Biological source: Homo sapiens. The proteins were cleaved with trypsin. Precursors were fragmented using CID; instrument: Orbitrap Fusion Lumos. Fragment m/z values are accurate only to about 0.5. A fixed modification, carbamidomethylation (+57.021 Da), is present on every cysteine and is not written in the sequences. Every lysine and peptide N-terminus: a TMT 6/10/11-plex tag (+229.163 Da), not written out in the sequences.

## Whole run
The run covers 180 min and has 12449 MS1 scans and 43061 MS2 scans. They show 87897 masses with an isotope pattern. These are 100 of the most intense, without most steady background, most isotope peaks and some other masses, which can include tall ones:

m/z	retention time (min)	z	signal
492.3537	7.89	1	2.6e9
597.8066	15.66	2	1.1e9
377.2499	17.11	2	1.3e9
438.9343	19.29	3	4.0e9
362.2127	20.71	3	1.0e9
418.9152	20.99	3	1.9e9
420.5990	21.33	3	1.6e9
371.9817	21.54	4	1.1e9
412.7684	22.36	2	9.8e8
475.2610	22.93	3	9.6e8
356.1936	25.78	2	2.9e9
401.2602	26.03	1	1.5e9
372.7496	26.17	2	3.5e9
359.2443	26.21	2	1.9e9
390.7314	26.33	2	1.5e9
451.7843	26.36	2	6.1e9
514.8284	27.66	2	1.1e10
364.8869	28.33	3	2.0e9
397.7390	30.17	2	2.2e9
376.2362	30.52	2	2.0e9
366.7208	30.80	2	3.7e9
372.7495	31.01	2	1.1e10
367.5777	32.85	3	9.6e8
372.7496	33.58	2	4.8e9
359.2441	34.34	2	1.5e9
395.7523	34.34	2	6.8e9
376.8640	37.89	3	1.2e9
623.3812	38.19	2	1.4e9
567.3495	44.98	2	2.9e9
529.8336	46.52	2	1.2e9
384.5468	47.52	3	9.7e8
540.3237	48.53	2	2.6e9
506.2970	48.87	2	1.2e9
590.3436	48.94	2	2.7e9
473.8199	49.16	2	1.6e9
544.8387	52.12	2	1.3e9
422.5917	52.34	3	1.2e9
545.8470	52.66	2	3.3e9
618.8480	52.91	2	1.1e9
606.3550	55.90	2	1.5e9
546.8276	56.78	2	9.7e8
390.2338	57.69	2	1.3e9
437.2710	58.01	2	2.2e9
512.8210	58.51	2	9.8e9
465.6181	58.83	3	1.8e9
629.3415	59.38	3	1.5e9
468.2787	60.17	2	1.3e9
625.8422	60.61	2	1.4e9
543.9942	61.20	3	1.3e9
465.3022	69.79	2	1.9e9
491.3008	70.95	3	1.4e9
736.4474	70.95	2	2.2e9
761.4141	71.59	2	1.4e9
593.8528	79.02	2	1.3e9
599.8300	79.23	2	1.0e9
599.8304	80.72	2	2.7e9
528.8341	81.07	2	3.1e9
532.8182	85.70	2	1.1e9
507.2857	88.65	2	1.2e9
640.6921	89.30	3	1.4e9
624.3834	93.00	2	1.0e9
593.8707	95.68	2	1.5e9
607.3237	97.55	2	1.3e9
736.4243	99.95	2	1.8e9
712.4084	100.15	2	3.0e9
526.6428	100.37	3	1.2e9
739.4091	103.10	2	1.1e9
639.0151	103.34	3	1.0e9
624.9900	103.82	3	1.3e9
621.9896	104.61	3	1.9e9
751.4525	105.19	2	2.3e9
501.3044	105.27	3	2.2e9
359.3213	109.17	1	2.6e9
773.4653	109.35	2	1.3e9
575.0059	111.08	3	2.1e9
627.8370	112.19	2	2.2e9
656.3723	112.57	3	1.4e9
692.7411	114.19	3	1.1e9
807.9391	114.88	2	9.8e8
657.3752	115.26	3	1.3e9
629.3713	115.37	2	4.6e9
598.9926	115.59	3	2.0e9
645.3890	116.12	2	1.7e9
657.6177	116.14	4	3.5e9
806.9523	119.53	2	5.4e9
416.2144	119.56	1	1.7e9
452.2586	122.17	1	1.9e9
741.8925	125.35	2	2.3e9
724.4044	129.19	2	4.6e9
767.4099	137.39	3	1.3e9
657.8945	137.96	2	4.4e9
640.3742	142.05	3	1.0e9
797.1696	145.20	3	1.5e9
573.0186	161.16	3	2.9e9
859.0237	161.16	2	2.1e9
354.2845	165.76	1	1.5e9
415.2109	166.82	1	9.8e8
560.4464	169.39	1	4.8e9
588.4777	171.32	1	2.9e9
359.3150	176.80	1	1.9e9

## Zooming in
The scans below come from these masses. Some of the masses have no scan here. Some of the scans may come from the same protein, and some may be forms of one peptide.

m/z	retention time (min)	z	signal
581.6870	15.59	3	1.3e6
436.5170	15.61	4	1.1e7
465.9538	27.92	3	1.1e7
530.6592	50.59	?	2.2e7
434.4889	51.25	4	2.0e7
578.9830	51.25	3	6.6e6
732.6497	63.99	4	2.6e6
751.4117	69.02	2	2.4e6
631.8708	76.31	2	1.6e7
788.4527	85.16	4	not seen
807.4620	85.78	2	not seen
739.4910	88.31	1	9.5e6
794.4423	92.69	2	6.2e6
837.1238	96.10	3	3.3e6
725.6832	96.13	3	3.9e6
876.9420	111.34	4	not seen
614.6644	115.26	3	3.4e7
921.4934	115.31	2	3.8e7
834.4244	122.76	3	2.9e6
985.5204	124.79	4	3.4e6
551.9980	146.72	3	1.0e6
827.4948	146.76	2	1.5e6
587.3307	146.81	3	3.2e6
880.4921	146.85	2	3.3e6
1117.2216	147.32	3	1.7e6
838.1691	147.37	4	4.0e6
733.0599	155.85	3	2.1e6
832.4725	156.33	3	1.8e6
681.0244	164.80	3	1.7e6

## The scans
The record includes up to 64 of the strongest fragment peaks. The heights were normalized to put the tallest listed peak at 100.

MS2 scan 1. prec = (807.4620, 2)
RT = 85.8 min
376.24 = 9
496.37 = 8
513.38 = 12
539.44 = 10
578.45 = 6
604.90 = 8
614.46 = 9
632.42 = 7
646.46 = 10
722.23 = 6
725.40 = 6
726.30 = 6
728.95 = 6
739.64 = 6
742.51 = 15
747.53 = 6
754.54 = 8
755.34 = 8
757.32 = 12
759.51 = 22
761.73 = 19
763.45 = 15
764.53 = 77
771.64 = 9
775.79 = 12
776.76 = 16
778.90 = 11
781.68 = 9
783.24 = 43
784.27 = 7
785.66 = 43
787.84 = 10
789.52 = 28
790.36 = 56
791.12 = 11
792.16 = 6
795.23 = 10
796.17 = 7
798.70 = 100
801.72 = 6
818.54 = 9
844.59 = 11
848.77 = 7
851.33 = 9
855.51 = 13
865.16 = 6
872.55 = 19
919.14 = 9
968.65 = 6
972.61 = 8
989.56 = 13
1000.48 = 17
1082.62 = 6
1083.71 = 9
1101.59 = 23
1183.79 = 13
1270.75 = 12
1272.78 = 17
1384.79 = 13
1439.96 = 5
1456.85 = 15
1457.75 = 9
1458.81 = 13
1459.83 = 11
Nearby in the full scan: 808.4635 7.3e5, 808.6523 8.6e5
First choice: NSTNLIQTPQIR
How sure: 0.99
Next best: none found
From: Glutamine and serine-rich protein 1 (QSER1, Q2KHR3)
Explained peaks:
| m/z | ion |
|---|---|
| 513.38 | y4 |
| 614.46 | y5 |
| 742.51 | y6 |
| 855.51 | y7 |
| 968.65 | y8 |
| 1082.62 | y9 |
| 1183.79 | y10 |
| 1270.75 | y11 |
| 646.46 | b4 |
| 759.51 | b5 |
| 872.55 | b6 |
| 1000.48 | b7 |
| 1101.59 | b8 |
| 1439.96 | b11 |
| 496.37 | y4-NH3 |
| 725.40 | y6-NH3 |
| 1083.71 | b8-H2O |
| 844.59 | a6 |
| 972.61 | a7 |
| 798.70 | parent-H2O(2+) |

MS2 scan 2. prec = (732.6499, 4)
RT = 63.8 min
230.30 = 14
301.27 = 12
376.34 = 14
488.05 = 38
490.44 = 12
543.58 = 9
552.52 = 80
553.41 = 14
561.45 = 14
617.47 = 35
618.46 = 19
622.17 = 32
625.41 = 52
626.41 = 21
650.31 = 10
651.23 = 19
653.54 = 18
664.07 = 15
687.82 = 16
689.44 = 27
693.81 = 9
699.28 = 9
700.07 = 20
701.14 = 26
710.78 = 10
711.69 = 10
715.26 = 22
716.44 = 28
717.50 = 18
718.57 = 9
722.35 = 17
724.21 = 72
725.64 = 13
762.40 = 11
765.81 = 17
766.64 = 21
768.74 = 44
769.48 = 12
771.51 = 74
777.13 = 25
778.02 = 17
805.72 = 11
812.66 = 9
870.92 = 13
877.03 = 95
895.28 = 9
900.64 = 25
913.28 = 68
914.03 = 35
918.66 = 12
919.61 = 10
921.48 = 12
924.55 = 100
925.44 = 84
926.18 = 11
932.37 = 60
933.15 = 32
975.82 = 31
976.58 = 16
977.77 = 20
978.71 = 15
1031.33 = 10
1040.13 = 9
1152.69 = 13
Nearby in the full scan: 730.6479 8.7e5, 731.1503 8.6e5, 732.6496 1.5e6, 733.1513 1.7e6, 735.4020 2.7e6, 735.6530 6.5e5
First choice: APVQPQQSPAAAPGGTDEKPSGK with a sodium ion in place of a proton (+21.982 Da); the site is not settled
How sure: 0.90
Next best: none found
From: 26S proteasome non-ATPase regulatory subunit 2 (PSMD2, Q13200)
Explained peaks:
| m/z | ion |
|---|---|
| 376.34 | y1 |
| 617.47 | y4 |
| 488.05 | y5(2+) |
| 552.52 | y6(2+) |
| 700.07 | y9(2+) |
| 777.13 | y11(2+) |
| 812.66 | y12(2+) |
| 932.37 | y15(2+) |
| 975.82 | y16(2+) |
| 768.74 | y19(3+) |
| 301.27 | b1 |
| 625.41 | b4 |
| 722.35 | b5 |
| 765.81 | b14(2+) |
| 913.28 | b17(2+) |
| 977.77 | b18(2+) |
| 626.41 | b4 13C |

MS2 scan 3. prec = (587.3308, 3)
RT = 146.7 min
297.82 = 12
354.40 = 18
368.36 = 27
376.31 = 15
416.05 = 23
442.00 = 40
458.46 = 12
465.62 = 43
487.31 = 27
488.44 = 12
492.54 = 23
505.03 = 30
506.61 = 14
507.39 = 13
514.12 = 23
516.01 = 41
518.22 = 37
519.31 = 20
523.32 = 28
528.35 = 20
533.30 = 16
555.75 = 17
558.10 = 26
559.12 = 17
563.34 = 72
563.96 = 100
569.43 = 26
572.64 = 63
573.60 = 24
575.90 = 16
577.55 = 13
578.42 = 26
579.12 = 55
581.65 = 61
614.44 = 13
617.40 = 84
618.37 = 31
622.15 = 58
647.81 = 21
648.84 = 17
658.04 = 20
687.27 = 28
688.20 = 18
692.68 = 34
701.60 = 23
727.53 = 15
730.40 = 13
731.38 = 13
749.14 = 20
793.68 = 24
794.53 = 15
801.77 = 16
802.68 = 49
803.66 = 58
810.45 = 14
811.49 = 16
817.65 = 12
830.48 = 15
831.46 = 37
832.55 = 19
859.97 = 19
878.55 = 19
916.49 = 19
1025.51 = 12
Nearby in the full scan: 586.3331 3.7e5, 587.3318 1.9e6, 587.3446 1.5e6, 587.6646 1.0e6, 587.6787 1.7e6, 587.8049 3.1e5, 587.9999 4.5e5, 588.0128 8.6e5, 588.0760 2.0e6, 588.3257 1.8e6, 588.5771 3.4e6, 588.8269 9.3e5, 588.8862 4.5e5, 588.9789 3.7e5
First choice: FQPDLVTIVDDLR
How sure: 0.99
Next best: none found
From: Ubiquitin carboxyl-terminal hydrolase 24 (USP24, Q9UPU5)
Explained peaks:
| m/z | ion |
|---|---|
| 518.22 | y4 |
| 617.40 | y5 |
| 730.40 | y6 |
| 831.46 | y7 |
| 692.68 | y12(2+) |
| 830.48 | b5 |
| 516.01 | b7(2+) |
| 572.64 | b8(2+) |
| 622.15 | b9(2+) |
| 793.68 | b12(2+) |
| 487.31 | b2-H2O |
| 563.34 | b8-H2O(2+) |
| 465.62 | y8(2+) or b6(2+) |
| 581.65 | parent-H2O(3+) |
| 618.37 | y5 13C |
| 832.55 | y7 13C |

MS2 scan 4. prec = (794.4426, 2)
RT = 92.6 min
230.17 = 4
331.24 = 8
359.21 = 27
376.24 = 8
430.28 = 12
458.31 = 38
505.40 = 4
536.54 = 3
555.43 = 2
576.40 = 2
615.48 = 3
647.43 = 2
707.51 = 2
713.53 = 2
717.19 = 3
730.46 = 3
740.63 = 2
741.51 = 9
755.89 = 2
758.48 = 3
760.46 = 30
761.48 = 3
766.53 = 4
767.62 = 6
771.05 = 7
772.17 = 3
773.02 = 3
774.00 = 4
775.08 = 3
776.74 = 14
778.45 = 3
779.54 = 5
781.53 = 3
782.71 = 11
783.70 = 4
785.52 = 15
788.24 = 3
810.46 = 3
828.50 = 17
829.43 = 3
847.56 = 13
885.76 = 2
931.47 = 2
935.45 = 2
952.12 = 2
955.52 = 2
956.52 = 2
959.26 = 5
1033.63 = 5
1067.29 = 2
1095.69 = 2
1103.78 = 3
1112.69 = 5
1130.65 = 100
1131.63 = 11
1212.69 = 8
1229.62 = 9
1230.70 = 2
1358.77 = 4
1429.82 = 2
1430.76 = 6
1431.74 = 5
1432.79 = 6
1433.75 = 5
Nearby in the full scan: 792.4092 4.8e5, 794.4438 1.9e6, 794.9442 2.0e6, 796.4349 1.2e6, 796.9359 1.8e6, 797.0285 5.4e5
First choice: EVPWSPSAEK
How sure: 0.99
Next best: none found
From: Protein PRRC2B (PRRC2B, Q5JSZ5)
Explained peaks:
| m/z | ion |
|---|---|
| 376.24 | y1 |
| 505.40 | y2 |
| 576.40 | y3 |
| 760.46 | y5 |
| 847.56 | y6 |
| 1033.63 | y7 |
| 1130.65 | y8 |
| 1229.62 | y9 |
| 615.48 | y9(2+) |
| 359.21 | b1 |
| 458.31 | b2 |
| 555.43 | b3 |
| 741.51 | b4 |
| 828.50 | b5 |
| 1212.69 | b9 |
| 1112.69 | y8-H2O |
| 810.46 | b5-H2O |
| 331.24 | a1 |
| 430.28 | a2 |
| 713.53 | a4 |
| 785.52 | parent-H2O(2+) |
| 761.48 | y5 13C |
| 1131.63 | y8 13C |
| 1230.70 | y9 13C |

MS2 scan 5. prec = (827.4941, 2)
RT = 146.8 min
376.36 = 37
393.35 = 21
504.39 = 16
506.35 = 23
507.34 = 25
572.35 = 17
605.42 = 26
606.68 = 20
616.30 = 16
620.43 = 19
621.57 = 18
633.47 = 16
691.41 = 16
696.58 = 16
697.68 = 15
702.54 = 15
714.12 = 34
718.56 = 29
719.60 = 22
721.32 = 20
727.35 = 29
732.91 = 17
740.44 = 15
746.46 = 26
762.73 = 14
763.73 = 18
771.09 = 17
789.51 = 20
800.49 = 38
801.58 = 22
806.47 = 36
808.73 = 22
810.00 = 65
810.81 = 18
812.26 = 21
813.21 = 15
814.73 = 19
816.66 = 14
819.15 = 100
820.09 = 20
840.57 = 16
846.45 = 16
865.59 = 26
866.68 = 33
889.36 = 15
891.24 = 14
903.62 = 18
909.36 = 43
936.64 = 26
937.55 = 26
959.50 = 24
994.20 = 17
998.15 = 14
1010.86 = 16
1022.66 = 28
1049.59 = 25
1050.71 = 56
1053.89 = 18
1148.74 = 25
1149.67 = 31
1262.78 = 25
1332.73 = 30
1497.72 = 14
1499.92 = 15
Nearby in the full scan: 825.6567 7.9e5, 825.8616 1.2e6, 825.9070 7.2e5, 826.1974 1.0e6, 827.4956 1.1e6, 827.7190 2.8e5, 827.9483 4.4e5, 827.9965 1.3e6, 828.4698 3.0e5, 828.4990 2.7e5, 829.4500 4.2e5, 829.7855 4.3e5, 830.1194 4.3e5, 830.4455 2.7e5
First choice: YLVLANMLMK
How sure: 0.99
Next best: none found
From: COP9 signalosome complex subunit 2 (COPS2, P61201)
Explained peaks:
| m/z | ion |
|---|---|
| 376.36 | y1 |
| 507.34 | y2 |
| 620.43 | y3 |
| 865.59 | y5 |
| 936.64 | y6 |
| 1049.59 | y7 |
| 1148.74 | y8 |
| 393.35 | b1 |
| 506.35 | b2 |
| 605.42 | b3 |
| 718.56 | b4 |
| 789.51 | b5 |
| 903.62 | b6 |

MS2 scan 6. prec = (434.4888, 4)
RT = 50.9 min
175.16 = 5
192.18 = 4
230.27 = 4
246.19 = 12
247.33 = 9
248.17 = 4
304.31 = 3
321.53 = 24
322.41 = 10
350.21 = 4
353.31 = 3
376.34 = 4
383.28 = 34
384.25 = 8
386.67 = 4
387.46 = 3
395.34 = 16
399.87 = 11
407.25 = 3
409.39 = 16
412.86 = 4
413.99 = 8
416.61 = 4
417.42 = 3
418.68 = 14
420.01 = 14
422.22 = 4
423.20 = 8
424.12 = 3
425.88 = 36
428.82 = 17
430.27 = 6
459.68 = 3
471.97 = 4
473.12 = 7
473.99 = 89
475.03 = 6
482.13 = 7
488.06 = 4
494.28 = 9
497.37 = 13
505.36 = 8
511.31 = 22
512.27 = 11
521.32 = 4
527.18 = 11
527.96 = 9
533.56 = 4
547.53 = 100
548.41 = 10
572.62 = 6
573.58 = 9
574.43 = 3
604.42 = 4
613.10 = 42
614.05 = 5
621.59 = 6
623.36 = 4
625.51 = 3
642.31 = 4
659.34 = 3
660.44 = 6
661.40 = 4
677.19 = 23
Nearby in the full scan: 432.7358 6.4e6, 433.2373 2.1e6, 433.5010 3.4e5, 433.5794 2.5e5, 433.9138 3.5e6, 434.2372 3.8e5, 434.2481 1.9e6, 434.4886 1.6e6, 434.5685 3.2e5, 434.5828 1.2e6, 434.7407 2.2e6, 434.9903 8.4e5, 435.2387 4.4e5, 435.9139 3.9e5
First choice: TEKEFMQHAR
How sure: 0.99
Next best: none found
From: Large ribosomal subunit protein mL45 (MRPL45, Q9BRJ2)
Explained peaks:
| m/z | ion |
|---|---|
| 175.16 | y1 |
| 246.19 | y2 |
| 383.28 | y3 |
| 511.31 | y4 |
| 642.31 | y5 |
| 395.34 | y6(2+) |
| 425.88 | y8(3+) |
| 409.39 | b3(2+) |
| 473.99 | b4(2+) |
| 547.53 | b5(2+) |
| 613.10 | b6(2+) |
| 677.19 | b7(2+) |
| 494.28 | y4-NH3 |
| 384.25 | y3 13C |

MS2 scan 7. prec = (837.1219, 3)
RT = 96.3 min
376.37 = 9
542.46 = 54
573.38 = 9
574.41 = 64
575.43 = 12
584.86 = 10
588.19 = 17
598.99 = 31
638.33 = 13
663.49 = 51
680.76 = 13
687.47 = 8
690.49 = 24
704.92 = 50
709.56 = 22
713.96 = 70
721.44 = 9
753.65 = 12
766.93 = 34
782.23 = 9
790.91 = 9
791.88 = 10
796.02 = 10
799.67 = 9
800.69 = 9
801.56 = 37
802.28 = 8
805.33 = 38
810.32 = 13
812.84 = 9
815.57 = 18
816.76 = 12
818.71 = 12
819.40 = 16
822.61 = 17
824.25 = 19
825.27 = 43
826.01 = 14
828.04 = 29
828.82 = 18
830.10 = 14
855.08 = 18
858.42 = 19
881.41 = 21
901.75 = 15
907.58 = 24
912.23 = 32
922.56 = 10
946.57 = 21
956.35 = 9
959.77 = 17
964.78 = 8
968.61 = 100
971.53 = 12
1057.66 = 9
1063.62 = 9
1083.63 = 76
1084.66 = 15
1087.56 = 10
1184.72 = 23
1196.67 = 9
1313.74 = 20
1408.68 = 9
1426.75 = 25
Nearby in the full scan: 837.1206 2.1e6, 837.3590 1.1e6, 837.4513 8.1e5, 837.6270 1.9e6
First choice: MTLDQQHIETPGQNIPTK
How sure: 0.99
Next best: none found
From: Glutamine and serine-rich protein 1 (QSER1, Q2KHR3)
Explained peaks:
| m/z | ion |
|---|---|
| 376.37 | y1 |
| 574.41 | y3 |
| 687.47 | y4 |
| 801.56 | y5 |
| 1184.72 | y9 |
| 1313.74 | y10 |
| 690.49 | b4 |
| 946.57 | b6 |
| 1196.67 | b8 |
| 598.99 | b8(2+) |
| 663.49 | b9(2+) |
| 790.91 | b12(2+) |
| 855.08 | b13(2+) |
| 912.23 | b14(2+) |
| 753.65 | b11-H2O(2+) |
| 542.46 | b7(2+) or y8(2+) |
| 704.92 | b10-H2O(2+) or y11-H2O(2+) |
| 713.96 | y11(2+) or b10(2+) |
| 1083.63 | y8 or b7 |
| 1426.75 | b10 or y11 |

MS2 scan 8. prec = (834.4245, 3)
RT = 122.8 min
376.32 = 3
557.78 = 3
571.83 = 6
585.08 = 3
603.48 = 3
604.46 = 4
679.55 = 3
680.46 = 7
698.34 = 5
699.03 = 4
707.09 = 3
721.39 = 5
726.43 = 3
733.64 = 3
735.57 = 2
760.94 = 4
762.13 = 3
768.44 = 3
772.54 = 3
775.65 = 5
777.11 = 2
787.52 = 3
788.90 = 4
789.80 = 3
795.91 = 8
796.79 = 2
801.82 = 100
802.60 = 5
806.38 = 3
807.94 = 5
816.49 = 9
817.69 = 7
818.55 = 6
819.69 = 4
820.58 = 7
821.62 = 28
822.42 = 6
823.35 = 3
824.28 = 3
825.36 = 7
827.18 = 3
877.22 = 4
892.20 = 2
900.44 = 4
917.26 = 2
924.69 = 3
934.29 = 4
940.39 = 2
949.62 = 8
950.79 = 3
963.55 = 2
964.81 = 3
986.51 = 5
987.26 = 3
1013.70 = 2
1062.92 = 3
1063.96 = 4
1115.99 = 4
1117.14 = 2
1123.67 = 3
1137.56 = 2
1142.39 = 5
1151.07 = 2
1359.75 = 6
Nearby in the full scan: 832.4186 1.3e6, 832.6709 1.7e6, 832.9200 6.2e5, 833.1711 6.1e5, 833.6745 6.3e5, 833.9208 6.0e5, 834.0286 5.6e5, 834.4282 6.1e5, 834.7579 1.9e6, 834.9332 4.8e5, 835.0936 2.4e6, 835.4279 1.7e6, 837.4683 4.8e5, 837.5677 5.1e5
First choice: TRS(ph)FGHFPGPEFLDVEK
How sure: 0.80
Next best: none found
From: Rho GTPase-activating protein 12 (ARHGAP12, Q8IWW6), if the peptide is right
Explained peaks:
| m/z | ion |
|---|---|
| 376.32 | y1 |
| 604.46 | y3 |
| 603.48 | y8(2+) |
| 1359.75 | y10 |
| 680.46 | y10(2+) |
| 924.69 | y14(2+) |
| 949.62 | b14(2+) |
| 900.44 | b14-H3PO4(2+) |
| 801.82 | parent-H3PO4(3+) |

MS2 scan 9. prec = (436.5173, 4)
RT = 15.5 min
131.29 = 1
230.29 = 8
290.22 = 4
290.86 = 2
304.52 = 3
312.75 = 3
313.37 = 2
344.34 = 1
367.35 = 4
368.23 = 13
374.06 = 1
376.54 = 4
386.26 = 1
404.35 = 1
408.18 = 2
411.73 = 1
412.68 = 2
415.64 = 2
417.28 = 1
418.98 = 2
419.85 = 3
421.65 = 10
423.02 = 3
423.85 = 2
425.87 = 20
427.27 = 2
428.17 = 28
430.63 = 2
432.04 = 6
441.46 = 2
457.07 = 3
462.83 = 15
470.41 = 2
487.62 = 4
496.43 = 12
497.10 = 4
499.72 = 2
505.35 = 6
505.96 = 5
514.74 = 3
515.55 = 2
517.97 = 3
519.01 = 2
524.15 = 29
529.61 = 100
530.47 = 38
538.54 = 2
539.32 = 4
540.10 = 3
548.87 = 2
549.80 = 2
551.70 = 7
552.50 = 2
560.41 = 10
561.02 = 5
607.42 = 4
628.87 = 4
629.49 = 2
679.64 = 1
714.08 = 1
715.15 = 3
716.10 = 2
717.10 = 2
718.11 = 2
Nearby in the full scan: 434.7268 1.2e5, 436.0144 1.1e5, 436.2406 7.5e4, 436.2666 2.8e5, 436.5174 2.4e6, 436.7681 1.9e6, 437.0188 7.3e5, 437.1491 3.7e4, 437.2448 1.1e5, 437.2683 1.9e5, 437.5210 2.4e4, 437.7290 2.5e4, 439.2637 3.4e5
First choice: RTHQEEKK
How sure: 0.99
Next best: none found
From: Septin-11 (SEPTIN11, Q9NVA2)
Explained peaks:
| m/z | ion |
|---|---|
| 496.43 | y4(2+) |
| 560.41 | y5(2+) |
| 628.87 | y6(2+) |
| 505.96 | b6(2+) |
| 607.42 | b3-NH3 |

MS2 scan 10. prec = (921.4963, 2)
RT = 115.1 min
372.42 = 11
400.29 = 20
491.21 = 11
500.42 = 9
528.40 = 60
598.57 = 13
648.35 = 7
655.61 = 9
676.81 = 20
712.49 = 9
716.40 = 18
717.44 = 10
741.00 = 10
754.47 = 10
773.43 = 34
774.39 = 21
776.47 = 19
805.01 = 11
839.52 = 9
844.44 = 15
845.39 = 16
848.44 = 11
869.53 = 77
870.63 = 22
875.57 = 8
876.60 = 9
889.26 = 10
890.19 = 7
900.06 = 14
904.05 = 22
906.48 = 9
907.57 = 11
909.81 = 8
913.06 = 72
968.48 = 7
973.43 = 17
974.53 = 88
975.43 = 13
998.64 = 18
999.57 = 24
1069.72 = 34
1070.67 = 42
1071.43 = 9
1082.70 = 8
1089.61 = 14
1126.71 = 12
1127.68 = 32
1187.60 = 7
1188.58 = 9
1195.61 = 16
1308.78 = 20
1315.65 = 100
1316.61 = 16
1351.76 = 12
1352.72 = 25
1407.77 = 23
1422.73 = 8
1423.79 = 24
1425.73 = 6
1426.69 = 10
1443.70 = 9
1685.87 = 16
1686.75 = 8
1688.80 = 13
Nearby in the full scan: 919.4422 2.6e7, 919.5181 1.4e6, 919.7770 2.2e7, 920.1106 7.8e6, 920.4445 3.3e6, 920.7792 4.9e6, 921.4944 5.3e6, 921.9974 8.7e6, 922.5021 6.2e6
First choice: LQLATLEAGPGAAGAGSE
How sure: 0.90
Next best: none found
From: Transmembrane protein 238 (TMEM238, C9JI98)
Explained peaks:
| m/z | ion |
|---|---|
| 491.21 | y6 |
| 716.40 | y9 |
| 773.43 | y10 |
| 844.44 | y11 |
| 973.43 | y12 |
| 1187.60 | y14 |
| 655.61 | b4 |
| 869.53 | b6 |
| 998.64 | b7 |
| 1069.72 | b8 |
| 1126.71 | b9 |
| 1351.76 | b12 |
| 1422.73 | b13 |
| 717.44 | y9 13C |
| 774.39 | y10 13C |
| 870.63 | b6 13C |

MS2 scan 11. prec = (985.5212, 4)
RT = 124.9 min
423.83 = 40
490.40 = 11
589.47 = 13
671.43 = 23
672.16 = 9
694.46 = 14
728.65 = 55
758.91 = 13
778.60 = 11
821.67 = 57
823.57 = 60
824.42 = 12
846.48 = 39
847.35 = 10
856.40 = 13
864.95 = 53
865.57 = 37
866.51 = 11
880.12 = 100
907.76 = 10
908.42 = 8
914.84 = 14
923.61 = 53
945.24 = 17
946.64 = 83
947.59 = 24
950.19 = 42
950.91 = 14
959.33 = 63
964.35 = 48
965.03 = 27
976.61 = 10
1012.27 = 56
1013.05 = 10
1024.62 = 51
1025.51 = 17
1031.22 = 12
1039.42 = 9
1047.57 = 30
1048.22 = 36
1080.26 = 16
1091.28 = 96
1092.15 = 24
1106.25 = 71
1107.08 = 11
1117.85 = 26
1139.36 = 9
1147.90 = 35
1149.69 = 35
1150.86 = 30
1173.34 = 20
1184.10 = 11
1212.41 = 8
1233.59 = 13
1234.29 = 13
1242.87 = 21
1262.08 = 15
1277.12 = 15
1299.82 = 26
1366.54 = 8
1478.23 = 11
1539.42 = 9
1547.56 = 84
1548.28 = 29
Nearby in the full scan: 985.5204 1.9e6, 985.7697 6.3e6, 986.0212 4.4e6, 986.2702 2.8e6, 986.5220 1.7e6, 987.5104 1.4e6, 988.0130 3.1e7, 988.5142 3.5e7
First choice: SREEDPTLTEEEISAMYSSVNKPGQLVNK
How sure: 0.99
Next best: none found
From: Phosphoprotein associated with glycosphingolipid-enriched microdomains 1 (PAG1, Q9NWQ8)
Explained peaks:
| m/z | ion |
|---|---|
| 490.40 | y2 |
| 589.47 | y3 |
| 671.43 | y8(2+) |
| 728.65 | y9(2+) |
| 821.67 | y11(2+) |
| 864.95 | y12(2+) |
| 946.64 | y13(2+) |
| 1012.27 | y14(2+) |
| 1047.57 | y15(2+) |
| 1091.28 | y16(2+) |
| 1147.90 | y17(2+) |
| 1212.41 | y18(2+) |
| 1277.12 | y19(2+) |
| 1547.56 | y24(2+) |
| 846.48 | b5 |
| 423.83 | b5(2+) |
| 694.46 | b10(2+) |
| 758.91 | b11(2+) |
| 823.57 | b12(2+) |
| 880.12 | b13(2+) |
| 923.61 | b14(2+) |
| 959.33 | b15(2+) |
| 1024.62 | b16(2+) |
| 1106.25 | b17(2+) |
| 1149.69 | b18(2+) |
| 1242.87 | b20(2+) |
| 1299.82 | b21(2+) |
| 1478.23 | b22(2+) |
| 1080.26 | b25(3+) |
| 1117.85 | b26(3+) |
| 950.19 | b15-H2O(2+) |
| 1184.10 | b19-H2O(2+) |
| 1233.59 | b20-H2O(2+) |
| 847.35 | b5 13C |

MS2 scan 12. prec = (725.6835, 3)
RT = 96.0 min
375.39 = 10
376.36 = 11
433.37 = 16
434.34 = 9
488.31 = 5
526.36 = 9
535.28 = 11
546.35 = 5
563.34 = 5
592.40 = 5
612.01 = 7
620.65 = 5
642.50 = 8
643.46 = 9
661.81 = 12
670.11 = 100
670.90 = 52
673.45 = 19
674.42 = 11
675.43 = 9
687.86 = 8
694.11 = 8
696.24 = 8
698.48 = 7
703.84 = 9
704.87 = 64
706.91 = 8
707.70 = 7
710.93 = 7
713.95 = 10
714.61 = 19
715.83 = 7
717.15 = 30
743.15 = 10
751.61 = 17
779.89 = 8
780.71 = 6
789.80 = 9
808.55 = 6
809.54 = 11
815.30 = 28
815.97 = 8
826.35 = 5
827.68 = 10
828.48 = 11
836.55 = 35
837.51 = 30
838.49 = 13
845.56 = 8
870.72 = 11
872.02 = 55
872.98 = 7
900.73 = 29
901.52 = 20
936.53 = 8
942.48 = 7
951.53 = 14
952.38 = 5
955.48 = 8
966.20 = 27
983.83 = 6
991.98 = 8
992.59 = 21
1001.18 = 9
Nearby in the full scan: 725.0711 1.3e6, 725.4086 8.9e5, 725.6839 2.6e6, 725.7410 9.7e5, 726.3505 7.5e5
First choice: CSSMMNQGNVYGQITVR with an M+1 precursor
How sure: 0.70
Next best: CSSMMN(deam)QGNVYGQITVR [0.05]
Either deamidation, or the instrument picked a heavier isotope.
From: Large ribosomal subunit protein mL45 (MRPL45, Q9BRJ2), if the peptide is right
Explained peaks for the leading candidate:
| m/z | ion |
|---|---|
| 375.39 | y3 |
| 488.31 | y4 |
| 673.45 | y6 |
| 836.55 | y7 |
| 826.35 | b5 |
| 563.34 | b8(2+) |
| 670.11 | b10(2+) |
| 751.61 | b11(2+) |
| 779.89 | b12(2+) |
| 900.73 | b14(2+) |

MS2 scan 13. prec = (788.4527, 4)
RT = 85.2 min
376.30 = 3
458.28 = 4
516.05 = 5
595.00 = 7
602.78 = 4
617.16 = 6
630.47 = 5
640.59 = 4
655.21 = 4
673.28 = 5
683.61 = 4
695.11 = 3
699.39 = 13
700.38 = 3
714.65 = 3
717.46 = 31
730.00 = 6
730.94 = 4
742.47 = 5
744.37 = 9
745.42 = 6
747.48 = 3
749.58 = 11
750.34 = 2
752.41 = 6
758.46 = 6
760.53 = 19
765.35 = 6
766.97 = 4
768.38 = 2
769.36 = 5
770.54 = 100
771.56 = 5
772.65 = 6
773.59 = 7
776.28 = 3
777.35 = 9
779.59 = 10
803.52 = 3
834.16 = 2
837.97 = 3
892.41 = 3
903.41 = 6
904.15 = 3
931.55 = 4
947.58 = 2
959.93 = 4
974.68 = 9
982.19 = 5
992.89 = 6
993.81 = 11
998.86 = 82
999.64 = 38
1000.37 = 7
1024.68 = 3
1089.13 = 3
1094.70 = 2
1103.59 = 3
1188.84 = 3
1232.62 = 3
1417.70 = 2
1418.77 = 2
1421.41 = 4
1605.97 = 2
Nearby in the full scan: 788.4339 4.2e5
First choice: EKEEEELMEKPQKETK
How sure: 0.99
Next best: none found
From: Protein Red (IK, Q13123)
Explained peaks:
| m/z | ion |
|---|---|
| 376.30 | y1 |
| 1188.84 | y6 |
| 595.00 | y6(2+) |
| 773.59 | y7(2+) |
| 837.97 | y8(2+) |
| 1024.68 | y11(2+) |
| 1089.13 | y12(2+) |
| 974.68 | b4 |
| 1103.59 | b5 |
| 1232.62 | b6 |
| 1605.97 | b9 |
| 803.52 | b9(2+) |
| 982.19 | b10(2+) |
| 1094.70 | b12(2+) |
| 699.39 | b2-NH3 |
| 700.38 | b2-NH3 13C |

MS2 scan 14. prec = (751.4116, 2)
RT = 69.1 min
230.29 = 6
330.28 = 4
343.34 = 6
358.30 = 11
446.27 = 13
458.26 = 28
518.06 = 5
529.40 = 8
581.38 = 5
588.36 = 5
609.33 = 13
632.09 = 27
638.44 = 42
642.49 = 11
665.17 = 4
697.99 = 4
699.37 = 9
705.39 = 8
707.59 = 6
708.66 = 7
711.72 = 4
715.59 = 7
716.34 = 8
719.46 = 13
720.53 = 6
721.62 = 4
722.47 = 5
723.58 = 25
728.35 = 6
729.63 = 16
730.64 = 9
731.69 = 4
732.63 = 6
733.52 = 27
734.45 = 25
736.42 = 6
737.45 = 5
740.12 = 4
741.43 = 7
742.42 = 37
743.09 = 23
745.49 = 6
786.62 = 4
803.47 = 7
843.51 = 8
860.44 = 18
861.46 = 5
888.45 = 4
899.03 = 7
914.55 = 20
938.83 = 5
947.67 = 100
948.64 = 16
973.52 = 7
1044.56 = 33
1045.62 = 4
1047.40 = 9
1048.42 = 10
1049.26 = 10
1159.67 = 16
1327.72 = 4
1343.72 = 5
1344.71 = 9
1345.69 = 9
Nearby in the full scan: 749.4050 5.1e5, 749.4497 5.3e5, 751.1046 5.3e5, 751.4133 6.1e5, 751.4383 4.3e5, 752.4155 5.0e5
First choice: IDALGSGAPTSQR
How sure: 0.99
Next best: none found
From: CUE domain-containing protein 1 (CUEDC1, Q9NWM3)
Explained peaks:
| m/z | ion |
|---|---|
| 588.36 | y5 |
| 330.28 | y6(2+) |
| 716.34 | y7 |
| 803.47 | y8 |
| 860.44 | y9 |
| 973.52 | y10 |
| 1044.56 | y11 |
| 1159.67 | y12 |
| 343.34 | b1 |
| 458.26 | b2 |
| 529.40 | b3 |
| 642.49 | b4 |
| 786.62 | b6 |
| 843.51 | b7 |
| 914.55 | b8 |
| 1327.72 | b12 |
| 699.37 | b5 or y7-NH3 |
| 742.42 | parent-H2O(2+) |
| 861.46 | y9 13C |
| 1045.62 | y11 13C |

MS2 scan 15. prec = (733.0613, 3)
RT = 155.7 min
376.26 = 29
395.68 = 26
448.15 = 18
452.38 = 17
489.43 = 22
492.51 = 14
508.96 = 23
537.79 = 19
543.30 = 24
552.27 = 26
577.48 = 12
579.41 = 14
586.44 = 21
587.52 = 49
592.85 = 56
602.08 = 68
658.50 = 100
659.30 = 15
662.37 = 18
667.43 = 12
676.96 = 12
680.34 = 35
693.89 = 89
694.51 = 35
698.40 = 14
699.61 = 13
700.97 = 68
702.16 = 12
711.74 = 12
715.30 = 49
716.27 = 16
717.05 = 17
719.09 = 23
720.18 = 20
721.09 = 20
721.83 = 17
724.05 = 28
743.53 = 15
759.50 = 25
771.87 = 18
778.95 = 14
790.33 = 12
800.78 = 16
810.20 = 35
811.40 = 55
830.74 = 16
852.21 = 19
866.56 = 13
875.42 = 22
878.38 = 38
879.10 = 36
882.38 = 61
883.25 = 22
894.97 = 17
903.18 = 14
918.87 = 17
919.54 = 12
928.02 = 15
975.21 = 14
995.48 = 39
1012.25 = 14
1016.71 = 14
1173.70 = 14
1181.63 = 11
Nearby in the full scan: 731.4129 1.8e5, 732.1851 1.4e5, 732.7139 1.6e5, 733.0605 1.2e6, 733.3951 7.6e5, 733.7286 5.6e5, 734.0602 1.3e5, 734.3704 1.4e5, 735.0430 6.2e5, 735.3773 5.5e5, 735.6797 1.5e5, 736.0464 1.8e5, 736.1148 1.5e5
First choice: RFAADIISVLAMTMSGER
How sure: 0.99
Next best: none found
From: 26S proteasome non-ATPase regulatory subunit 2 (PSMD2, Q13200)
Explained peaks:
| m/z | ion |
|---|---|
| 448.15 | y4 |
| 579.41 | y5 |
| 680.34 | y6 |
| 811.40 | y7 |
| 882.38 | y8 |
| 995.48 | y9 |
| 1181.63 | y11 |
| 790.33 | b5 |
| 452.38 | b6(2+) |
| 1016.71 | b7 |
| 508.96 | b7(2+) |
| 602.08 | b9(2+) |
| 658.50 | b10(2+) |
| 693.89 | b11(2+) |
| 759.50 | b12(2+) |
| 810.20 | b13(2+) |
| 918.87 | b15(2+) |
| 1012.25 | b17(2+) |
| 662.37 | y6-H2O |
| 586.44 | b3-H2O |
| 592.85 | b9-H2O(2+) |
| 883.25 | y8 13C |

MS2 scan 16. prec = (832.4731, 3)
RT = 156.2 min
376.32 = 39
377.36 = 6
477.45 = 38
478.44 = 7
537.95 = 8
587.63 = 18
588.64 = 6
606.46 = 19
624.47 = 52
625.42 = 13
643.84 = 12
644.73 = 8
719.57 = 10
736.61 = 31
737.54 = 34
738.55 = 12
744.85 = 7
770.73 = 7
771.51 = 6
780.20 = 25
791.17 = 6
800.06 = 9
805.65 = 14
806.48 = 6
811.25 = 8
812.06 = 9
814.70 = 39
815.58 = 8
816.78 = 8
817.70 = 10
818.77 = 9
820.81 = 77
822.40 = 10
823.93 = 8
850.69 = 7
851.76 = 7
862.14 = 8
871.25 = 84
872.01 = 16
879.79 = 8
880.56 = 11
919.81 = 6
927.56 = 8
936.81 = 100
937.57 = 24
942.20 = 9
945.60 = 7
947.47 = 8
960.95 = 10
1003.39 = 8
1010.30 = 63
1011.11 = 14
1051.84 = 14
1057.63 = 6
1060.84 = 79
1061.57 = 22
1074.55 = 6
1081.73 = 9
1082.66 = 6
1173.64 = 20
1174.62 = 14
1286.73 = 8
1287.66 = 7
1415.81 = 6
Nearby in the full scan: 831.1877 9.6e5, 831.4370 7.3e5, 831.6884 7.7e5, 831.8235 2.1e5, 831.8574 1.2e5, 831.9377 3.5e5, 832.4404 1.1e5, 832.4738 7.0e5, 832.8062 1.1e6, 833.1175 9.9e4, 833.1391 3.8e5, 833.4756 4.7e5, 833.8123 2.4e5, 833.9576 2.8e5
First choice: NWLSSWAVLQGSSLLFTK
How sure: 0.99
Next best: none found
From: Rho GTPase-activating protein 12 (ARHGAP12, Q8IWW6)
Explained peaks:
| m/z | ion |
|---|---|
| 376.32 | y1 |
| 477.45 | y2 |
| 624.47 | y3 |
| 737.54 | y4 |
| 850.69 | y5 |
| 1081.73 | y8 |
| 1074.55 | b7 |
| 537.95 | b7(2+) |
| 1173.64 | b8 |
| 1286.73 | b9 |
| 643.84 | b9(2+) |
| 736.61 | b11(2+) |
| 780.20 | b12(2+) |
| 936.81 | b15(2+) |
| 1010.30 | b16(2+) |
| 1060.84 | b17(2+) |
| 606.46 | y3-H2O |
| 719.57 | y4-H2O |
| 1057.63 | b7-NH3 |
| 814.70 | b13-H2O(2+) |
| 871.25 | b14-H2O(2+) |
| 1051.84 | b17-H2O(2+) |
| 377.36 | y1 13C |
| 478.44 | y2 13C |
| 738.55 | y4 13C |
| 1082.66 | y8 13C |
| 1174.62 | b8 13C |
| 1287.66 | b9 13C |

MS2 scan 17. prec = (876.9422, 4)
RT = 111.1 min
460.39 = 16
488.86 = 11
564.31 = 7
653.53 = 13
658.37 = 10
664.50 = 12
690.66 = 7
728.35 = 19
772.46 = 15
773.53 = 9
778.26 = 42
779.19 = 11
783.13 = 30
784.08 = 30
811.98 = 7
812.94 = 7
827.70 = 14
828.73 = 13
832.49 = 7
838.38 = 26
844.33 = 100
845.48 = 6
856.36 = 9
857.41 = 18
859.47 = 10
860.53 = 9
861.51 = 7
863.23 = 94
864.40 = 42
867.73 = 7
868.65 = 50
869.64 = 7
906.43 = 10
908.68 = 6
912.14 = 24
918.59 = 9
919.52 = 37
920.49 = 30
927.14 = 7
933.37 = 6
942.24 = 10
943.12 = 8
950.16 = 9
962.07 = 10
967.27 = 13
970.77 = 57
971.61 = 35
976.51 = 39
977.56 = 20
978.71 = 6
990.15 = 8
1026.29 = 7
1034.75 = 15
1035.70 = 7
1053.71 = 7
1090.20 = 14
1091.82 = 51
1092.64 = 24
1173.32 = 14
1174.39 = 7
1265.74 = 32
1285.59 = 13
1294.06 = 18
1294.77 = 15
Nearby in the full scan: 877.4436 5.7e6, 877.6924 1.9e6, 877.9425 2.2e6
First choice: DANQNFGPSYNQGQTVNLSLDLTHNNGK
How sure: 0.99
Next best: none found
From: Rho GTPase-activating protein 12 (ARHGAP12, Q8IWW6)
Explained peaks:
| m/z | ion |
|---|---|
| 564.31 | y8(2+) |
| 664.50 | y10(2+) |
| 778.26 | y12(2+) |
| 827.70 | y13(2+) |
| 942.24 | y15(2+) |
| 970.77 | y16(2+) |
| 1034.75 | y17(2+) |
| 1091.82 | y18(2+) |
| 728.35 | y18(3+) |
| 1173.32 | y19(2+) |
| 1294.06 | y22(2+) |
| 863.23 | y22(3+) |
| 912.14 | y23(3+) |
| 950.16 | y24(3+) |
| 658.37 | b4 |
| 772.46 | b5 |
| 919.52 | b6 |
| 976.51 | b7 |
| 967.27 | b16-H2O(2+) |
| 1294.77 | b22-H2O(2+) |
| 773.53 | b5 13C |
| 977.56 | b7 13C |

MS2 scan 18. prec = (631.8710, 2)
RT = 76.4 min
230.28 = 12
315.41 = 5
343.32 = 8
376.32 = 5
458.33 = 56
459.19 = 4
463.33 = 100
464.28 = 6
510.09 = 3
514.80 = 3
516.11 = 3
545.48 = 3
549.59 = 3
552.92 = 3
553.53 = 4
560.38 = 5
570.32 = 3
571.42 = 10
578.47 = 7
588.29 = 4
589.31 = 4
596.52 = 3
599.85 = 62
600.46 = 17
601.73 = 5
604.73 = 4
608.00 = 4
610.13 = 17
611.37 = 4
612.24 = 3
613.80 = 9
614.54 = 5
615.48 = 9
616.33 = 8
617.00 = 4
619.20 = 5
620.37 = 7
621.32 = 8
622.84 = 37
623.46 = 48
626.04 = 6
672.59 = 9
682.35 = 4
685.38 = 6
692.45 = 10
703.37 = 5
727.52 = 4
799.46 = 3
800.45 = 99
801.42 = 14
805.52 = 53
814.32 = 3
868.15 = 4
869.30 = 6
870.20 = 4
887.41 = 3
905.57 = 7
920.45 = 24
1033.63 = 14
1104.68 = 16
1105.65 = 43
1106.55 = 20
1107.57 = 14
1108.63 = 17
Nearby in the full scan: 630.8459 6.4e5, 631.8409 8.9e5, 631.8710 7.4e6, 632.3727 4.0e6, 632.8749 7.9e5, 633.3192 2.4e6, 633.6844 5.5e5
First choice: LDLNDSK
How sure: 0.99
Next best: none found
From: Rho GTPase-activating protein 12 (ARHGAP12, Q8IWW6)
Explained peaks:
| m/z | ion |
|---|---|
| 376.32 | y1 |
| 463.33 | y2 |
| 578.47 | y3 |
| 692.45 | y4 |
| 805.52 | y5 |
| 920.45 | y6 |
| 343.32 | b1 |
| 458.33 | b2 |
| 571.42 | b3 |
| 685.38 | b4 |
| 800.45 | b5 |
| 887.41 | b6 |
| 560.38 | y3-H2O |
| 553.53 | b3-H2O |
| 315.41 | a1 |
| 622.84 | parent-H2O(2+) |
| 459.19 | b2 13C |
| 464.28 | y2 13C |
| 801.42 | b5 13C |

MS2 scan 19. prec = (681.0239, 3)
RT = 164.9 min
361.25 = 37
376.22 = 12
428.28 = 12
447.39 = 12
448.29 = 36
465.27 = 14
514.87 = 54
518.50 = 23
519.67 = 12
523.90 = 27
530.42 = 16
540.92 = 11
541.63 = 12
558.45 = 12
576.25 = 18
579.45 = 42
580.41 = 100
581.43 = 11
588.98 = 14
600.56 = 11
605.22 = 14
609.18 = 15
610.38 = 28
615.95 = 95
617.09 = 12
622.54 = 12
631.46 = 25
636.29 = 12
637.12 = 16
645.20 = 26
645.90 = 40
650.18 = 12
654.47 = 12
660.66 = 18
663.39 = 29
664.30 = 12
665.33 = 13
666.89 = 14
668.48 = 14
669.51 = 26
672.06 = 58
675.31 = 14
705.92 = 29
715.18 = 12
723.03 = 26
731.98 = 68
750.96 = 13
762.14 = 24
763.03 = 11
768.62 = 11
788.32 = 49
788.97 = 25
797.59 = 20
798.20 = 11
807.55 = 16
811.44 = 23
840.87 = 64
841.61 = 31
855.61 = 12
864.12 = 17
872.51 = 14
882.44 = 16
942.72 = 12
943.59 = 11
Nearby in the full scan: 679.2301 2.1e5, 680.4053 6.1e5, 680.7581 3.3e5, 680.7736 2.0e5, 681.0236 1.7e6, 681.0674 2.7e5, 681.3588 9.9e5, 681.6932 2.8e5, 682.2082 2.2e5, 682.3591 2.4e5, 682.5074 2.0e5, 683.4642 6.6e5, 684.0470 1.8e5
Relative to scan 15, this peptide measures about 156.11 Da lighter. The peaks in common include scan 15's y5, y7 and y8. Moved by the same mass, divided by the ion's charge: that scan's b9(2+) to 523.90 (b8(2+) here), b10(2+) to 580.41 (b9(2+) here), b11(2+) to 615.95 (b10(2+) here), b13(2+) to 731.98 (b12(2+) here), b15(2+) to 840.87 (b14(2+) here).
First choice: FAADIISVLAMTMSGER
How sure: 0.90
Next best: none found
From: 26S proteasome non-ATPase regulatory subunit 2 (PSMD2, Q13200)
Explained peaks:
| m/z | ion |
|---|---|
| 361.25 | y3 |
| 579.45 | y5 |
| 811.44 | y7 |
| 882.44 | y8 |
| 762.14 | y14(2+) |
| 523.90 | b8(2+) |
| 580.41 | b9(2+) |
| 615.95 | b10(2+) |
| 731.98 | b12(2+) |
| 840.87 | b14(2+) |
| 663.39 | y6-NH3 |
| 514.87 | b8-H2O(2+) |
| 448.29 | y4 or b2 |
| 797.59 | y15(2+) or b13(2+) |
| 664.30 | y6-NH3 13C |

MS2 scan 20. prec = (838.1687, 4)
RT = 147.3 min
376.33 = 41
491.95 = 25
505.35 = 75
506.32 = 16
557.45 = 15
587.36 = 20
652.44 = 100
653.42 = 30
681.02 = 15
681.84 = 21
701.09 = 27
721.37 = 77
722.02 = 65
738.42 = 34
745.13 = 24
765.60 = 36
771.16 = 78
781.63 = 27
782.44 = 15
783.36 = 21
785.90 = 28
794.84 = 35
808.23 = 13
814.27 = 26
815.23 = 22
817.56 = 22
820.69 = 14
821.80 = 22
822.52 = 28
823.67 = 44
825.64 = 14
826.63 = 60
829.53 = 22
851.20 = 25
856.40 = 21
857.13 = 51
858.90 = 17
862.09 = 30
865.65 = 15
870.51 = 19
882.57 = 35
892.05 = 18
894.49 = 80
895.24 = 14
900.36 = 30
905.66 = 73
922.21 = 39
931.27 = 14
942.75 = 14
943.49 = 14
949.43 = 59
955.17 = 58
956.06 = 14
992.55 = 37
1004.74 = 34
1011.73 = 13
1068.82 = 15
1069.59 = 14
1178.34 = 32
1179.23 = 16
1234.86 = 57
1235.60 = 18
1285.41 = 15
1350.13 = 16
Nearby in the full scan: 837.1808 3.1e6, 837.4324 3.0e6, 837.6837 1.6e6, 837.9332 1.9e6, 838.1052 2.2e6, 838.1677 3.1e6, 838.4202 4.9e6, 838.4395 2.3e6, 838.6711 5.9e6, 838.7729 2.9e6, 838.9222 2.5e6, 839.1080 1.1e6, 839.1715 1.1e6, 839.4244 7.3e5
First choice: NDPEILAMTNLVSAYQNNDITEFEK + a sodium ion in place of a proton (+21.982 Da) (site open)
How sure: 0.90
Next best: none found
From: COP9 signalosome complex subunit 2 (COPS2, P61201)
Explained peaks:
| m/z | ion |
|---|---|
| 376.33 | y1 |
| 505.35 | y2 |
| 652.44 | y3 |
| 781.63 | y4 |
| 882.57 | y5 |
| 681.02 | y9(2+) |
| 745.13 | y10(2+) |
| 826.63 | y11(2+) |
| 862.09 | y12(2+) |
| 905.66 | y13(2+) |
| 955.17 | y14(2+) |
| 1011.73 | y15(2+) |
| 1068.82 | y16(2+) |
| 771.16 | b12(2+) |
| 1178.34 | b19(2+) |
| 1234.86 | b20(2+) |
| 1285.41 | b21(2+) |
| 1350.13 | b22(2+) |
| 506.32 | y2 13C |
| 653.42 | y3 13C |
| 782.44 | y4 13C |

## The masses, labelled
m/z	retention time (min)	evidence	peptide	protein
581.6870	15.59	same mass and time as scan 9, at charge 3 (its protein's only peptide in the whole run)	RTHQEEKK	SEPTIN11 (rests on one peptide)
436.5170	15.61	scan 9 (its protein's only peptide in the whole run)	RTHQEEKK	SEPTIN11 (rests on one peptide)
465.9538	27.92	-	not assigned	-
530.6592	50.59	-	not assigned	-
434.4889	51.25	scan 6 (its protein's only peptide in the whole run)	TEKEFMQHAR	MRPL45 (rests on one peptide)
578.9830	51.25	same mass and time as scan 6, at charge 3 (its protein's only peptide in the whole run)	TEKEFMQHAR	MRPL45 (rests on one peptide)
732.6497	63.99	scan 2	APVQPQQSPAAAPGGTDEKPSGK with a sodium ion in place of a proton (+21.982 Da); the site is not settled	PSMD2
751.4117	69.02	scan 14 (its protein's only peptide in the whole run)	IDALGSGAPTSQR	CUEDC1 (rests on one peptide)
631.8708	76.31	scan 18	LDLNDSK	ARHGAP12
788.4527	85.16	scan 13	EKEEEELMEKPQKETK	IK
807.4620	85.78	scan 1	NSTNLIQTPQIR	QSER1
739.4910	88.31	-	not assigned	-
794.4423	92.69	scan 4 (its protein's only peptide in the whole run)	EVPWSPSAEK	PRRC2B (rests on one peptide)
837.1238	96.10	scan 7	MTLDQQHIETPGQNIPTK	QSER1
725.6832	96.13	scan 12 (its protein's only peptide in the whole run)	CSSMMNQGNVYGQITVR with an M+1 precursor (uncertain)	MRPL45, if the peptide is right (rests on one peptide)
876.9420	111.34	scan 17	DANQNFGPSYNQGQTVNLSLDLTHNNGK	ARHGAP12
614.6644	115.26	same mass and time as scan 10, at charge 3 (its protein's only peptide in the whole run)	LQLATLEAGPGAAGAGSE	TMEM238 (rests on one peptide)
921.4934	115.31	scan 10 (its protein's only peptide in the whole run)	LQLATLEAGPGAAGAGSE	TMEM238 (rests on one peptide)
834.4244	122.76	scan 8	TRS(ph)FGHFPGPEFLDVEK (uncertain)	ARHGAP12, if the peptide is right
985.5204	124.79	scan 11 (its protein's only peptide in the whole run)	SREEDPTLTEEEISAMYSSVNKPGQLVNK	PAG1 (rests on one peptide)
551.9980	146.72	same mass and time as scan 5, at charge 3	YLVLANMLMK	COPS2
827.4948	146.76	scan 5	YLVLANMLMK	COPS2
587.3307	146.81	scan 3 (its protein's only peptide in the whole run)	FQPDLVTIVDDLR	USP24 (rests on one peptide)
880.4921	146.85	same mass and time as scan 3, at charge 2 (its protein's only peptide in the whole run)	FQPDLVTIVDDLR	USP24 (rests on one peptide)
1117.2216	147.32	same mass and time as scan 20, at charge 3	NDPEILAMTNLVSAYQNNDITEFEK + a sodium ion in place of a proton (+21.982 Da) (site open)	COPS2
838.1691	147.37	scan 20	NDPEILAMTNLVSAYQNNDITEFEK with a sodium ion in place of a proton (+21.982 Da) (unlocalised)	COPS2
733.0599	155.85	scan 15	RFAADIISVLAMTMSGER	PSMD2
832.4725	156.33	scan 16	NWLSSWAVLQGSSLLFTK	ARHGAP12
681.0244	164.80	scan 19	FAADIISVLAMTMSGER	PSMD2

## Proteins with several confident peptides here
- Scans 1 and 7: 2 peptides of Glutamine and serine-rich protein 1 (QSER1, Q2KHR3). These scans cover residues 659-670 and 940-957 of its 1735 residues.
- Scans 2, 15 and 19: 3 peptides of 26S proteasome non-ATPase regulatory subunit 2 (PSMD2, Q13200). These scans cover residues 9-31 and 120-137 of its 908 residues.
- Scans 5 and 20: 2 peptides of COP9 signalosome complex subunit 2 (COPS2, P61201). These scans cover residues 279-288 and 304-328 of its 443 residues.
- Scans 16, 17 and 18: 3 peptides of Rho GTPase-activating protein 12 (ARHGAP12, Q8IWW6). These scans cover residues 131-158, 485-502 and 713-719 of its 846 residues. Scan 8 may belong here too.